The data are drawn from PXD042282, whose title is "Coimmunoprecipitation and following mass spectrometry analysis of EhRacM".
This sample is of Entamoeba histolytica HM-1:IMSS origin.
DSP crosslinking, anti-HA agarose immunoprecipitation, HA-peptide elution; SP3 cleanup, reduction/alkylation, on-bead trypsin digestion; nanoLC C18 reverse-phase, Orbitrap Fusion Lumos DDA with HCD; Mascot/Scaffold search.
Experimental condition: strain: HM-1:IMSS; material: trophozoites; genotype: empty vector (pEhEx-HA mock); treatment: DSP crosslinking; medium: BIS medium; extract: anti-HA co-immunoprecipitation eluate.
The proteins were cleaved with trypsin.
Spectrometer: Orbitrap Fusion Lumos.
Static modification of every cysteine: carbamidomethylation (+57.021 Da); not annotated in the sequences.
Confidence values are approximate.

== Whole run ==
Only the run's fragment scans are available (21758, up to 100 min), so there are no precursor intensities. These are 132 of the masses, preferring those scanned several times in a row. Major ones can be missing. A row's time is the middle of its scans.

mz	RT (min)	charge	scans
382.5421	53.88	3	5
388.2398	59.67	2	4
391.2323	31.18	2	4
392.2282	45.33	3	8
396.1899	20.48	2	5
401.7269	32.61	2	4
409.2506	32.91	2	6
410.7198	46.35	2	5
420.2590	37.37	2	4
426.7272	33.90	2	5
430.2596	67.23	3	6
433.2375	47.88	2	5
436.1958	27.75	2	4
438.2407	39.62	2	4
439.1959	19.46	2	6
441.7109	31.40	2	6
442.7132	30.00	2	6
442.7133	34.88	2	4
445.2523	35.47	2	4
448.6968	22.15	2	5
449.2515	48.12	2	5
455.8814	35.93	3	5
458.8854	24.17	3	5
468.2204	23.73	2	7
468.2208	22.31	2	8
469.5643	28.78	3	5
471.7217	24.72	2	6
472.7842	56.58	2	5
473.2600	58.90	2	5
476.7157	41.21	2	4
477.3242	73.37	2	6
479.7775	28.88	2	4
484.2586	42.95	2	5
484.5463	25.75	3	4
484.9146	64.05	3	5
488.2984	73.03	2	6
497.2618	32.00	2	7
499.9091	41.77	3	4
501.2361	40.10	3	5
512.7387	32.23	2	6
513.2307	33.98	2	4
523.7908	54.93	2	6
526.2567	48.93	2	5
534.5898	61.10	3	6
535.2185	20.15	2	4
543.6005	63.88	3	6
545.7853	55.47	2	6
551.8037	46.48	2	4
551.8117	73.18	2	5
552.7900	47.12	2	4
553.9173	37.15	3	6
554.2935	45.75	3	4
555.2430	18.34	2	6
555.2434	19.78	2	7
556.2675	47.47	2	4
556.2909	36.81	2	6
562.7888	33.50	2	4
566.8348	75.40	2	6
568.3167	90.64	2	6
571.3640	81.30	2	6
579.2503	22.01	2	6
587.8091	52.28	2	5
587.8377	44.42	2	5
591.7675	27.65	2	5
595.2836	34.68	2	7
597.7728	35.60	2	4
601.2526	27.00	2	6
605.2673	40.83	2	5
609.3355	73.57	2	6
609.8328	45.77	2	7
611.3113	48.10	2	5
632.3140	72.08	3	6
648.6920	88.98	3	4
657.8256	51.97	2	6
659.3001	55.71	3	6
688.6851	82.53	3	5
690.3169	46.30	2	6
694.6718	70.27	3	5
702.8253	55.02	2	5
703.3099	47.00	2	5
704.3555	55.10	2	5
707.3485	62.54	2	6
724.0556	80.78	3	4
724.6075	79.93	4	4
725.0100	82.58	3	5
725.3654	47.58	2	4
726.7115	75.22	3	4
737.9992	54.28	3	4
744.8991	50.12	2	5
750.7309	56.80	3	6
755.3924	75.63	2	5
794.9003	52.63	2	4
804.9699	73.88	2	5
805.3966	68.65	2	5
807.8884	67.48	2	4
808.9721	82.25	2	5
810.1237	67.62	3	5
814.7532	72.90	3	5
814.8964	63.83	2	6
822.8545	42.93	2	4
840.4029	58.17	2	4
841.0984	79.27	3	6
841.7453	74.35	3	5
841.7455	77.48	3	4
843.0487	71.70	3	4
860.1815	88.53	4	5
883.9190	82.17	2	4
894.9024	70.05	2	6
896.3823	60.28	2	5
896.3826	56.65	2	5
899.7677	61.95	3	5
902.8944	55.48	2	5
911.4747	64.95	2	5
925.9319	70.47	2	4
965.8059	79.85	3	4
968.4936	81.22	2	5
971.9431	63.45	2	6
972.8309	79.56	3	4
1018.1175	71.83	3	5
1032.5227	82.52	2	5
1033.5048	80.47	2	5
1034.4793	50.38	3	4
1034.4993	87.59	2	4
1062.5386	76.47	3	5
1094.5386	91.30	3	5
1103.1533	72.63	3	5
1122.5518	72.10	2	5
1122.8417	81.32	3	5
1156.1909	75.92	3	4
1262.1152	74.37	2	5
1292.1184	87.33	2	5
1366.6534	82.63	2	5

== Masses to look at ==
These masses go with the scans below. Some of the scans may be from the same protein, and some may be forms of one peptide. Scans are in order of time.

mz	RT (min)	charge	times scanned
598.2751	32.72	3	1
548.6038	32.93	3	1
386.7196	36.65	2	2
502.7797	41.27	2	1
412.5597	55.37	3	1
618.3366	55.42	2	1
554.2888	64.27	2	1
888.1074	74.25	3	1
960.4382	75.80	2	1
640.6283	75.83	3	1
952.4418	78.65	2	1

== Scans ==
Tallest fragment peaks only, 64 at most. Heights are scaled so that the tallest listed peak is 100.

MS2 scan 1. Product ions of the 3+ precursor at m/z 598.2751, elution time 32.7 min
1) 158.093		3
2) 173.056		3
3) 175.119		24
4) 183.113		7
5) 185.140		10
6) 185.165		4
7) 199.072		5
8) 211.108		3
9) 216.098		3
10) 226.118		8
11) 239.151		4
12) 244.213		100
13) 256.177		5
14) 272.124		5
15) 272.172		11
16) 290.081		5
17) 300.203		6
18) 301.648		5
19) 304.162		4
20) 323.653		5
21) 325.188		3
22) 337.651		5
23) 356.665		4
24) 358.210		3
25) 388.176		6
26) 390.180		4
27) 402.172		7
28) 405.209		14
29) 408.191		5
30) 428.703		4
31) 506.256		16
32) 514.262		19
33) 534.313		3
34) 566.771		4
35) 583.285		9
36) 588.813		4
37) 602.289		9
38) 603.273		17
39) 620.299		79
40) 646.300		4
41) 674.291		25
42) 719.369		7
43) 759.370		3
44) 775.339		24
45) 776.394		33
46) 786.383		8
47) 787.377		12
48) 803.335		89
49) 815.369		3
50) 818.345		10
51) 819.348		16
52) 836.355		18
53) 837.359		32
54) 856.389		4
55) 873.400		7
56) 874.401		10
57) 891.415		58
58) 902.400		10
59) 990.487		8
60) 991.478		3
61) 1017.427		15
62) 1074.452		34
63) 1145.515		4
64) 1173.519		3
Peptide call: VREECEVDGVNTTER
Posterior probability: 99%
Peak identities: 803.335 [b6]; 620.299 [y5]; 891.415 [y8]; 1074.452 [b9]; 776.394 [y7]; 674.291 [b5]; 775.339 [a6]; 175.119 [y1]; 514.262 [b4]; 603.273 [y5-NH3]; 506.256 [y4]; 1017.427 [b8]; 405.209 [y3]; 902.400 [b7]; 602.289 [y5-H2O]; 990.487 [y9]; 873.400 [y8-H2O]; 719.369 [y6]; 402.172 [b6++]; 301.648 [y5-H2O++]; 256.177 [b2]; 290.081 [int. EC]; 337.651 [b5++]; 272.124 [int. VDG]; 646.300 [a5]; 304.162 [y2]; 239.151 [b2-NH3]; 216.098 [int. NT]; 173.056 [int. DG]; 759.370 [y7-NH3]; 1173.519 [b10]; 158.093 [y1-NH3]

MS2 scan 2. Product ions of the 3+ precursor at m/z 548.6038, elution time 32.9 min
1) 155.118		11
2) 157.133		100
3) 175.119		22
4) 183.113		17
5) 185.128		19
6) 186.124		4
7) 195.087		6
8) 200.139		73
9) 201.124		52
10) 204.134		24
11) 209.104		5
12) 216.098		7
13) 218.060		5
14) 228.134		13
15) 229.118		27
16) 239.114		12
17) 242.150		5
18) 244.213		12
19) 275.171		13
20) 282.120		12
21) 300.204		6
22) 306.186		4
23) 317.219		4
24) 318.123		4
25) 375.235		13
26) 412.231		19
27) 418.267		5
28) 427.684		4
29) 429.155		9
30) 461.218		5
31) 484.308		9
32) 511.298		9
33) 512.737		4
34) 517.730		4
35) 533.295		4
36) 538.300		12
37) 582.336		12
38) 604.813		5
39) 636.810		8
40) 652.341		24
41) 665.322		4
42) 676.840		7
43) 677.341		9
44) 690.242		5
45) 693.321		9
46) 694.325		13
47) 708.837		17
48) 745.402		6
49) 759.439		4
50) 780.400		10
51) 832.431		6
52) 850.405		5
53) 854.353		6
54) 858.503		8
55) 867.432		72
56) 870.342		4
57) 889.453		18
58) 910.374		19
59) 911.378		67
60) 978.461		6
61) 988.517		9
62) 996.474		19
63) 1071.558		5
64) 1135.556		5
Peptide call: NLSGHM[Oxidation]VGSYAVHAGK
Posterior probability: 99%
Peak identities: 200.139 [a2]; 204.134 [y2]; 412.231 [y4]; 889.453 [y9]; 708.837 [y14++]; 275.171 [y3]; 228.134 [b2]; 582.336 [y6]; 282.120 [int. SGH]; 429.155 [int. SGHM[Oxidation]]; 511.298 [y5]; 677.341 [y14-CH4SO++ 13C]; 988.517 [y10]; 636.810 [y12++]; 676.840 [y14-CH4SO++]; 745.402 [y7]; 832.431 [y8]; 1135.556 [y11]; 1071.558 [y11-CH4SO]; 604.813 [y12-CH4SO++]; 665.322 [y13++]; 186.124 [y2-H2O]
Looks chimeric with: AIGCCDTIGK, charge 2, m/z 547.75; its peaks: 185.128 [b2]; 242.150 [b3]; 317.219 [y3]; 418.267 [y4]; 533.295 [y5]; 693.321 [y6]; 910.374 [y8]

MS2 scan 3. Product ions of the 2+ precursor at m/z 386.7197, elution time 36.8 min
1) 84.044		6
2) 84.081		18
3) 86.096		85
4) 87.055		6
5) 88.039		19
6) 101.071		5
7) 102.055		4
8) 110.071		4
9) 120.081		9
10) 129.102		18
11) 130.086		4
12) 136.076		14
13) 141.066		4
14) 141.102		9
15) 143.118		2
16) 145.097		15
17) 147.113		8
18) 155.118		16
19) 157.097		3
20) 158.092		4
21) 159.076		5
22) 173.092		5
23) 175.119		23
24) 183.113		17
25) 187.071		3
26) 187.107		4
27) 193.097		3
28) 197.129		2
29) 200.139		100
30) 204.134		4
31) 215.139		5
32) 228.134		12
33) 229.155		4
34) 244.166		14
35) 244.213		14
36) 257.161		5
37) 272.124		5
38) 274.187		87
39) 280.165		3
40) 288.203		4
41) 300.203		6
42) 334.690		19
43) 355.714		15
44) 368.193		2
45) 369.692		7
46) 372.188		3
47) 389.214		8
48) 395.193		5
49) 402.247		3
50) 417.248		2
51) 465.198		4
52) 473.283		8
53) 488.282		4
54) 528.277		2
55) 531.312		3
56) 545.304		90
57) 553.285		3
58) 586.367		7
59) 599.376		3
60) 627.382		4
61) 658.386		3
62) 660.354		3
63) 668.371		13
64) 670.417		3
Peptide call: NIGVDVR
Posterior probability: 99%
Peak identities: 200.139 [a2]; 545.304 [y5]; 274.187 [y2]; 86.096 [immonium L/I]; 175.119 [y1]; 88.039 [immonium D]; 129.102 [int. GV-CO]; 228.134 [b2]; 389.214 [y3]; 87.055 [a1]; 272.124 [int. GVD]; 257.161 [a3]; 488.282 [y4]; 158.092 [y1-NH3]; 157.097 [int. GV]; 658.386 [y6]; 372.188 [y3-NH3]; 528.277 [y5-NH3]

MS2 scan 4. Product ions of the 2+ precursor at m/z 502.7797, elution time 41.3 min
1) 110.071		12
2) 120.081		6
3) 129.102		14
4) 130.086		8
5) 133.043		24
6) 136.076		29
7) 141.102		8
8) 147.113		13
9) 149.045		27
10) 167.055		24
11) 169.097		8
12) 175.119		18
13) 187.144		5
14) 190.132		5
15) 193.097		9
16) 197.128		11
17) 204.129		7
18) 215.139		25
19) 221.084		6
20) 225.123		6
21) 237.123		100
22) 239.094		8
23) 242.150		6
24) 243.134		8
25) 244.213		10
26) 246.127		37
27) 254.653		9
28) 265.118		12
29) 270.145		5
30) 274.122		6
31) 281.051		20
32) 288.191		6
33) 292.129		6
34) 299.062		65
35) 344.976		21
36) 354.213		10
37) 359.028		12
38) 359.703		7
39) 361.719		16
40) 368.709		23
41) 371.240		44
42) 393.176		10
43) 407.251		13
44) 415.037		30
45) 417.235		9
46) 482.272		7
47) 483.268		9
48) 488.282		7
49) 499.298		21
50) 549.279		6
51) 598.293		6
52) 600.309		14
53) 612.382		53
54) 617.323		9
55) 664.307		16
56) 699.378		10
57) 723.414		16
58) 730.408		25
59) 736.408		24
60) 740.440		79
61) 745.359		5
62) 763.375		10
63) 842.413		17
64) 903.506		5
Peptide call: TYQLQPVR
Posterior probability: 99%
Peak identities: 237.123 [a2]; 740.440 [y6]; 612.382 [y5]; 371.240 [y3]; 136.076 [immonium Y]; 499.298 [y4]; 175.119 [y1]; 723.414 [y6-NH3]; 265.118 [b2]; 354.213 [y3-NH3]; 393.176 [b3]; 482.272 [y4-NH3]; 903.506 [y7]

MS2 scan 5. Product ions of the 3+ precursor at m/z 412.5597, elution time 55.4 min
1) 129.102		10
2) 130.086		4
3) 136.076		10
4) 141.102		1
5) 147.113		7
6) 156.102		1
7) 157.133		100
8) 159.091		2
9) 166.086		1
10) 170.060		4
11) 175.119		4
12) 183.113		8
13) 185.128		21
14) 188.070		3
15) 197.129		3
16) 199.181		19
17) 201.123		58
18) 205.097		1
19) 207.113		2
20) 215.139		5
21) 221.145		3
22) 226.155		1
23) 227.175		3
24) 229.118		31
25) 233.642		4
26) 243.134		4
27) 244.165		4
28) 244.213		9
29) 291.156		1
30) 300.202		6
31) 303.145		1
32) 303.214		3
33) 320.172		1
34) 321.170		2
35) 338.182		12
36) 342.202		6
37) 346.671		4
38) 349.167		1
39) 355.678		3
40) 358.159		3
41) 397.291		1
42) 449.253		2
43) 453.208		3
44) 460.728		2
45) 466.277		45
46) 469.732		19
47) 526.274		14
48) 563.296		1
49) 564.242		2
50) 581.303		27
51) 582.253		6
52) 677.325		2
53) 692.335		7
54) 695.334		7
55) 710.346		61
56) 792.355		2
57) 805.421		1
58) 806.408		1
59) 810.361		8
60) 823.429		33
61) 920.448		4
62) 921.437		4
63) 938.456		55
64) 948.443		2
Peptide call: ALIDIEDYRK
Posterior probability: 99%
Peak identities: 157.133 [a2]; 710.346 [y5]; 201.123 [int. ID-CO]; 938.456 [y7]; 466.277 [y3]; 823.429 [y6]; 229.118 [int. ID]; 581.303 [y4]; 185.128 [b2]; 469.732 [y7++]; 199.181 [int. LI-CO]; 526.274 [y8++]; 136.076 [immonium Y]; 129.102 [y1-H2O]; 692.335 [y5-H2O]; 147.113 [y1]; 342.202 [int. LID]; 215.139 [int. IE-CO]; 243.134 [int. IE]; 130.086 [y1-NH3]; 921.437 [y7-NH3]; 233.642 [y3++]; 346.671 [y5-H2O++]; 920.448 [y7-H2O]; 303.214 [y2]; 355.678 [y5++]; 227.175 [int. LI]; 358.159 [int. DIE]; 460.728 [y7-H2O++]; 449.253 [y3-NH3]; 564.242 [int. EDYR]; 291.156 [y4++]; 320.172 [int. YR]; 806.408 [y6-NH3]; 805.421 [y6-H2O]; 563.296 [y4-H2O]

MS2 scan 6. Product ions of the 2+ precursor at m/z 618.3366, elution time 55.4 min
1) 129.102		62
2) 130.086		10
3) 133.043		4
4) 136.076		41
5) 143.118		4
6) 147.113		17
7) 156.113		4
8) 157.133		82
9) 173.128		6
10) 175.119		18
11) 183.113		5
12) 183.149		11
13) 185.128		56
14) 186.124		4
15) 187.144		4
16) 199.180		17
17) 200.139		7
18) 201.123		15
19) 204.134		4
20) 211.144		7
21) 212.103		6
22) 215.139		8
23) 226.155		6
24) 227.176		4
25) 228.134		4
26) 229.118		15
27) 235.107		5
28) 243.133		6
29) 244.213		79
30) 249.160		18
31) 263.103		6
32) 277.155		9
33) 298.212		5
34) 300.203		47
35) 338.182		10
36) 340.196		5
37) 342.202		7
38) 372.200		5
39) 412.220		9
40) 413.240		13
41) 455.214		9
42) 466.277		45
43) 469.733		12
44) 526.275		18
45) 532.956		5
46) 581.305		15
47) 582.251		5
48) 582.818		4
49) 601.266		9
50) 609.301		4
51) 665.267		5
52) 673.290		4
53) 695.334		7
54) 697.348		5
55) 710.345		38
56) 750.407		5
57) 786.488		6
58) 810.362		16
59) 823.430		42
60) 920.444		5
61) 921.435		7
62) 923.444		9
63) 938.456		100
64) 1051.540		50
Same neutral mass as scan 5, in a different charge state and at about the same time. Shared peaks include scan 5's y1, y3, y4, y5, y6, y7, y7++ and y8++.
Peptide call: ALIDIEDYRK
Posterior probability: 99%
Peak identities: 938.456 [y7]; 157.133 [a2]; 129.102 [y1-H2O]; 185.128 [b2]; 1051.540 [y8]; 466.277 [y3]; 823.430 [y6]; 136.076 [immonium Y]; 710.345 [y5]; 526.275 [y8++]; 147.113 [y1]; 199.180 [int. LI-CO]; 201.123 [int. ID-CO]; 229.118 [int. ID]; 581.305 [y4]; 413.240 [b4]; 469.733 [y7++]; 130.086 [y1-NH3]; 412.220 [y6++]; 215.139 [int. IE-CO]; 342.202 [int. LID]; 921.435 [y7-NH3]; 243.133 [int. IE]; 298.212 [b3]; 920.444 [y7-H2O]; 227.176 [int. LI]; 582.818 [y9++]

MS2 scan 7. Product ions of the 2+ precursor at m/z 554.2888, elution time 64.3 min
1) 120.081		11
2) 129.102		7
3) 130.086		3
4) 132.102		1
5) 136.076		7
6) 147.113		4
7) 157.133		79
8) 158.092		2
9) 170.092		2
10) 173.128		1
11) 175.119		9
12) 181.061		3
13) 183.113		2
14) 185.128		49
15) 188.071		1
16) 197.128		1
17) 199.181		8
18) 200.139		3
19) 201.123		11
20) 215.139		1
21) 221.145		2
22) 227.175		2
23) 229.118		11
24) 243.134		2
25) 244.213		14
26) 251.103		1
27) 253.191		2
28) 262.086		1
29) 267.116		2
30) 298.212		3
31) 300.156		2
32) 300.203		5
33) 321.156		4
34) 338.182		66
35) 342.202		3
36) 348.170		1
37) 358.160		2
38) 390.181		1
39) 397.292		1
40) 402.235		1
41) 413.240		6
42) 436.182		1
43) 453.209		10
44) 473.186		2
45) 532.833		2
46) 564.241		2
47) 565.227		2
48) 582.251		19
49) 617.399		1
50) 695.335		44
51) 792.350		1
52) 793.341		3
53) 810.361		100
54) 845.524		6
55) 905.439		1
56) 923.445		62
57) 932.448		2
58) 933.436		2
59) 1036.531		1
Compared with scan 5, the neutral mass is about 128.09 Da lighter. Shared peaks include scan 5's b2. Moved by the same mass: scan 5's y2 to 175.119 (y1 here), y3 to 338.182 (y2 here), y4 to 453.209 (y3 here), y5 to 582.251 (y4 here), y6 to 695.335 (y5 here).
Peptide call: ALIDIEDYR
Posterior probability: 99%
Peak identities: 810.361 [y6]; 157.133 [a2]; 338.182 [y2]; 923.445 [y7]; 185.128 [b2]; 695.335 [y5]; 582.251 [y4]; 201.123 [int. ID-CO]; 229.118 [int. ID]; 453.209 [y3]; 175.119 [y1]; 199.181 [int. LI-CO]; 136.076 [immonium Y]; 413.240 [b4]; 321.156 [y2-NH3]; 342.202 [int. LID]; 793.341 [y6-NH3]; 298.212 [b3]; 473.186 [int. DIED]; 158.092 [y1-NH3]; 227.175 [int. LI]; 564.241 [y4-H2O]; 243.134 [int. IE]; 358.160 [int. DIE]; 565.227 [y4-NH3]; 792.350 [y6-H2O]; 1036.531 [y8]; 905.439 [y7-H2O]; 436.182 [y3-NH3]; 215.139 [int. IE-CO]; 348.170 [y5++]

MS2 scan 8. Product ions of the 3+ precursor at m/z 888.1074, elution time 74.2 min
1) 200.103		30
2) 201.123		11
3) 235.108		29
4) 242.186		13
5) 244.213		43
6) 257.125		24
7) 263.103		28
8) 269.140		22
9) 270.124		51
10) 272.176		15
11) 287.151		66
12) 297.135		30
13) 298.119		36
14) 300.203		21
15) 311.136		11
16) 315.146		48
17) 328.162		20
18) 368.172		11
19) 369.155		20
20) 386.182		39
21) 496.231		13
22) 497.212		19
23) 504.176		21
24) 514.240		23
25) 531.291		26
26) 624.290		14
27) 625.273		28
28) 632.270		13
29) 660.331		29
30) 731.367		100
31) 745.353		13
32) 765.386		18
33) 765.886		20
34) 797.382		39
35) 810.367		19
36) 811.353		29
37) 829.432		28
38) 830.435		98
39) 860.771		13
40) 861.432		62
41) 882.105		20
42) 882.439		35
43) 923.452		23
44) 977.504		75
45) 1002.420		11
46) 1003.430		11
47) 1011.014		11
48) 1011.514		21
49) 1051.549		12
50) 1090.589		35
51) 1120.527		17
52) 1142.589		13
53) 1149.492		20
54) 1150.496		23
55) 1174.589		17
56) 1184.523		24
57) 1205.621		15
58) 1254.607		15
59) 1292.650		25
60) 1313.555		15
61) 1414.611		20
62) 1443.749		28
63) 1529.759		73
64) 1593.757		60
Peptide call: QWAQQWIKPGM[Oxidation]SDLFVAENIER
Posterior probability: 99%
Peak identities: 731.367 [y6]; 830.435 [y7]; 977.504 [y8]; 1529.759 [y14-CH4SO]; 287.151 [a2]; 861.432 [y15++]; 1593.757 [y14]; 315.146 [b2]; 386.182 [b3]; 797.382 [y14++]; 298.119 [b2-NH3]; 882.439 [precursor-NH3+++]; 1090.589 [y9]; 297.135 [b2-H2O]; 200.103 [int. AQ]; 811.353 [b6-NH3]; 660.331 [y5]; 625.273 [b5-NH3]; 829.432 [y15-CH4SO++]; 531.291 [y4]; 1292.650 [y11]; 257.125 [int. QQ]; 923.452 [b7-H2O]; 514.240 [b4]; 1011.514 [y17++ 13C]; 504.176 [int. PGM[Oxidation]SD]; 328.162 [int. AQQ]; 369.155 [b3-NH3]; 882.105 [precursor-H2O+++]; 765.886 [y14-CH4SO++ 13C]; 810.367 [b6-H2O]; 497.212 [b4-NH3]; 765.386 [y14-CH4SO++]; 1174.589 [y20++]; 1205.621 [y10]; 624.290 [b5-H2O]; 1142.589 [y20-CH4SO++]; 496.231 [b4-H2O]; 242.186 [int. IK]; 1051.549 [b8-H2O]; 1011.014 [y17++]; 368.172 [b3-H2O]

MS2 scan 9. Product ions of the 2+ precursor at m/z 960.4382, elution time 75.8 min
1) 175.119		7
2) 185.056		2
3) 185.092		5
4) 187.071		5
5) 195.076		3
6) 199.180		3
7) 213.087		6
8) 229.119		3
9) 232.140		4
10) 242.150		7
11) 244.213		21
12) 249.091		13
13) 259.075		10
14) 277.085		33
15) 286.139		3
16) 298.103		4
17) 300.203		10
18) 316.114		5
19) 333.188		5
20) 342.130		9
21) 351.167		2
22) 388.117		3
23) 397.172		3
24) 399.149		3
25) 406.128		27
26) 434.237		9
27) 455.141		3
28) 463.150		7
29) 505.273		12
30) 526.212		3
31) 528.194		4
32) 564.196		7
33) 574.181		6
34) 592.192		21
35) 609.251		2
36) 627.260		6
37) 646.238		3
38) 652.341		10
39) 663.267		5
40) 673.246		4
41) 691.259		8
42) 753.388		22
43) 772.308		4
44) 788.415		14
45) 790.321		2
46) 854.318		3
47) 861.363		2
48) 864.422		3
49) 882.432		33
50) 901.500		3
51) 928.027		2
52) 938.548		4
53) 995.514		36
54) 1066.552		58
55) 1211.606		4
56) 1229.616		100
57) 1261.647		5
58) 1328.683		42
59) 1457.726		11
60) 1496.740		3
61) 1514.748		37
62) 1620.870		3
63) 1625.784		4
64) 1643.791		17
Peptide call: M[Oxidation]EEGEVYALETFATTGR
Posterior probability: 99%
Peak identities: 1229.616 [y11]; 1066.552 [y10]; 1328.683 [y12]; 1514.748 [y14]; 995.514 [y9]; 277.085 [b2]; 882.432 [y8]; 406.128 [b3]; 753.388 [y7]; 592.192 [b5]; 1643.791 [y15]; 249.091 [a2]; 505.273 [y5]; 1457.726 [y13]; 259.075 [b2-H2O]; 652.341 [y6]; 342.130 [b3-CH4SO]; 434.237 [y4]; 691.259 [b6]; 463.150 [b4]; 564.196 [a5]; 175.119 [y1]; 213.087 [b2-CH4SO]; 574.181 [b5-H2O]; 627.260 [b6-CH4SO]; 663.267 [a6]; 316.114 [int. EEG]; 333.188 [y3]; 187.071 [int. EG]; 298.103 [int. EEG-H2O]; 528.194 [b5-CH4SO]; 232.140 [y2]; 1625.784 [y15-H2O]; 673.246 [b6-H2O]; 1211.606 [y11-H2O]; 286.139 [int. GEV]; 388.117 [b3-H2O]; 399.149 [b4-CH4SO]; 864.422 [y8-H2O]; 229.119 [int. EV]; 854.318 [b7]; 1496.740 [y14-H2O]; 790.321 [b7-CH4SO]; 861.363 [b8-CH4SO]

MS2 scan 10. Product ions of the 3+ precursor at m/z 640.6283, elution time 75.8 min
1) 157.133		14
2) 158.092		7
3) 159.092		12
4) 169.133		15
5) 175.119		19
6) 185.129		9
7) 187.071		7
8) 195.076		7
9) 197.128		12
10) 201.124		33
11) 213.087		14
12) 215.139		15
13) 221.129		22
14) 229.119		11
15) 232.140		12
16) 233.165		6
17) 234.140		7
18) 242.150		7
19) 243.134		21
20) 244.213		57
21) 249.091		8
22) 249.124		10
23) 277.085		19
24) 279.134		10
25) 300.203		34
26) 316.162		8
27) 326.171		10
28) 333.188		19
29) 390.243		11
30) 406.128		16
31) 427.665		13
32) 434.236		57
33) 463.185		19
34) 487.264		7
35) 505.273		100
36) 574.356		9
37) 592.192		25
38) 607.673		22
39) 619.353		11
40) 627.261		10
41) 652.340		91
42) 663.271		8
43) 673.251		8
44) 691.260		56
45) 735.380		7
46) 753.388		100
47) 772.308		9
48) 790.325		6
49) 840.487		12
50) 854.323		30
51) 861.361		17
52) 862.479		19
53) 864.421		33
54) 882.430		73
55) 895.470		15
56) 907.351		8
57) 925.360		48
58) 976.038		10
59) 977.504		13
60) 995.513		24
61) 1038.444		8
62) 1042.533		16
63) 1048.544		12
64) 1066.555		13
The same neutral mass as scan 9, in a different charge state and at about the same time. Recurring here: that scan's y3, y4, y5, y6, y7, y8, y9 and y10.
Peptide call: M[Oxidation]EEGEVYALETFATTGR
Posterior probability: 99%
Peak identities: 505.273 [y5]; 753.388 [y7]; 652.340 [y6]; 882.430 [y8]; 434.236 [y4]; 691.260 [b6]; 925.360 [b8]; 201.124 [int. EV-CO]; 864.421 [y8-H2O]; 854.323 [b7]; 592.192 [b5]; 995.513 [y9]; 221.129 [int. TF-CO]; 243.134 [int. LE]; 333.188 [y3]; 175.119 [y1]; 277.085 [b2]; 861.361 [b8-CH4SO]; 406.128 [b3]; 215.139 [int. LE-CO]; 157.133 [int. AL-CO]; 213.087 [b2-CH4SO]; 977.504 [y9-H2O]; 1066.555 [y10]; 1048.544 [y10-H2O]; 232.140 [y2]; 229.119 [int. EV]; 249.124 [int. TF]; 627.261 [b6-CH4SO]; 185.129 [int. AL]; 673.251 [b6-H2O]; 907.351 [b8-H2O]; 1038.444 [b9]; 249.091 [a2]; 316.162 [y3-NH3]; 187.071 [int. EG]; 158.092 [y1-NH3]; 487.264 [y5-H2O]; 735.380 [y7-H2O]; 790.325 [b7-CH4SO]

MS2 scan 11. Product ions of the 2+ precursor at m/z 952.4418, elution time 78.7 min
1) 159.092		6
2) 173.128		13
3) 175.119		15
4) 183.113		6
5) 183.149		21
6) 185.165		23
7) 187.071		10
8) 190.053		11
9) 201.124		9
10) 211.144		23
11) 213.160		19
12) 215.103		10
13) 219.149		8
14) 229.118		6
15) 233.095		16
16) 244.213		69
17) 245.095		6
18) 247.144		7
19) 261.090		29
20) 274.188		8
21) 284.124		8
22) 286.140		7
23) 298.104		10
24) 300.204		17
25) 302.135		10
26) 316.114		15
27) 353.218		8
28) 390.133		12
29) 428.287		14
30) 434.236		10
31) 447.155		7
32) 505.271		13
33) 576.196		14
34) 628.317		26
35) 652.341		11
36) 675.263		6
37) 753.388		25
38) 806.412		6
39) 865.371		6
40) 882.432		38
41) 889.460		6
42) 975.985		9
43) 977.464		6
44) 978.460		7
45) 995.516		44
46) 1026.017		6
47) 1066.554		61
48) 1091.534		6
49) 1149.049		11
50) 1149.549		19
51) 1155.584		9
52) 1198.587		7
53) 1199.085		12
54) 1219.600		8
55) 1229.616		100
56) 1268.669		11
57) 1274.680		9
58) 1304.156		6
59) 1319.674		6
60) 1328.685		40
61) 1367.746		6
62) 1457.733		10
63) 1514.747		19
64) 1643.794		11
Relative to scan 9, this peptide measures about 15.99 Da lighter. The peaks in common include that scan's y8, y9, y10, y11, y12, y13, y14 and y15. Moved by the same mass: scan 9's b2 to 261.090, b3 to 390.133, b4 to 447.155, b5 to 576.196, b6 to 675.263.
Peptide call: MEEGEVYALETFATTGR
Posterior probability: 99%
Peak identities: 1229.616 [y11]; 1066.554 [y10]; 995.516 [y9]; 1328.685 [y12]; 882.432 [y8]; 261.090 [b2]; 753.388 [y7]; 1514.747 [y14]; 233.095 [a2]; 175.119 [y1]; 316.114 [int. EEG]; 576.196 [b5]; 505.271 [y5]; 390.133 [b3]; 652.341 [y6]; 1643.794 [y15]; 298.104 [int. EEG-H2O]; 434.236 [y4]; 1457.733 [y13]; 187.071 [int. EG]; 201.124 [int. EV-CO]; 286.140 [int. GEV]; 447.155 [b4]; 229.118 [int. EV]; 675.263 [b6]

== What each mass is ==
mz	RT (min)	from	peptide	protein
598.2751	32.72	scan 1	VREECEVDGVNTTER	Methionine aminopeptidase 2 (C4LWW4)
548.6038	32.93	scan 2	NLSGHM[Oxidation]VGSYAVHAGK	Methionine aminopeptidase 2 (C4LWW4)
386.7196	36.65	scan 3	NIGVDVR	Methionine aminopeptidase 2 (C4LWW4)
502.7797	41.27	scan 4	TYQLQPVR	Methionine aminopeptidase 2 (C4LWW4)
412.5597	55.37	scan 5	ALIDIEDYRK	Methionine aminopeptidase 2 (C4LWW4)
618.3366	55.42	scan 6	ALIDIEDYRK	Methionine aminopeptidase 2 (C4LWW4)
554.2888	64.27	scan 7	ALIDIEDYR	Methionine aminopeptidase 2 (C4LWW4)
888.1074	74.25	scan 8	QWAQQWIKPGM[Oxidation]SDLFVAENIER	Methionine aminopeptidase 2 (C4LWW4)
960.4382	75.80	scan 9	M[Oxidation]EEGEVYALETFATTGR	Methionine aminopeptidase 2 (C4LWW4)
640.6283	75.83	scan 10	M[Oxidation]EEGEVYALETFATTGR	Methionine aminopeptidase 2 (C4LWW4)
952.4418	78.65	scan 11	MEEGEVYALETFATTGR	Methionine aminopeptidase 2 (C4LWW4)

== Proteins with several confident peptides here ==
- Scans 1, 2, 3, 4, 5, 6, 7, 8, 9, 10 and 11: 8 peptides of Methionine aminopeptidase 2 (EHI_126880, C4LWW4). These scans cover residues 93-102, 112-133, 135-149, 225-231, 254-277 and 290-306 of its 413 residues.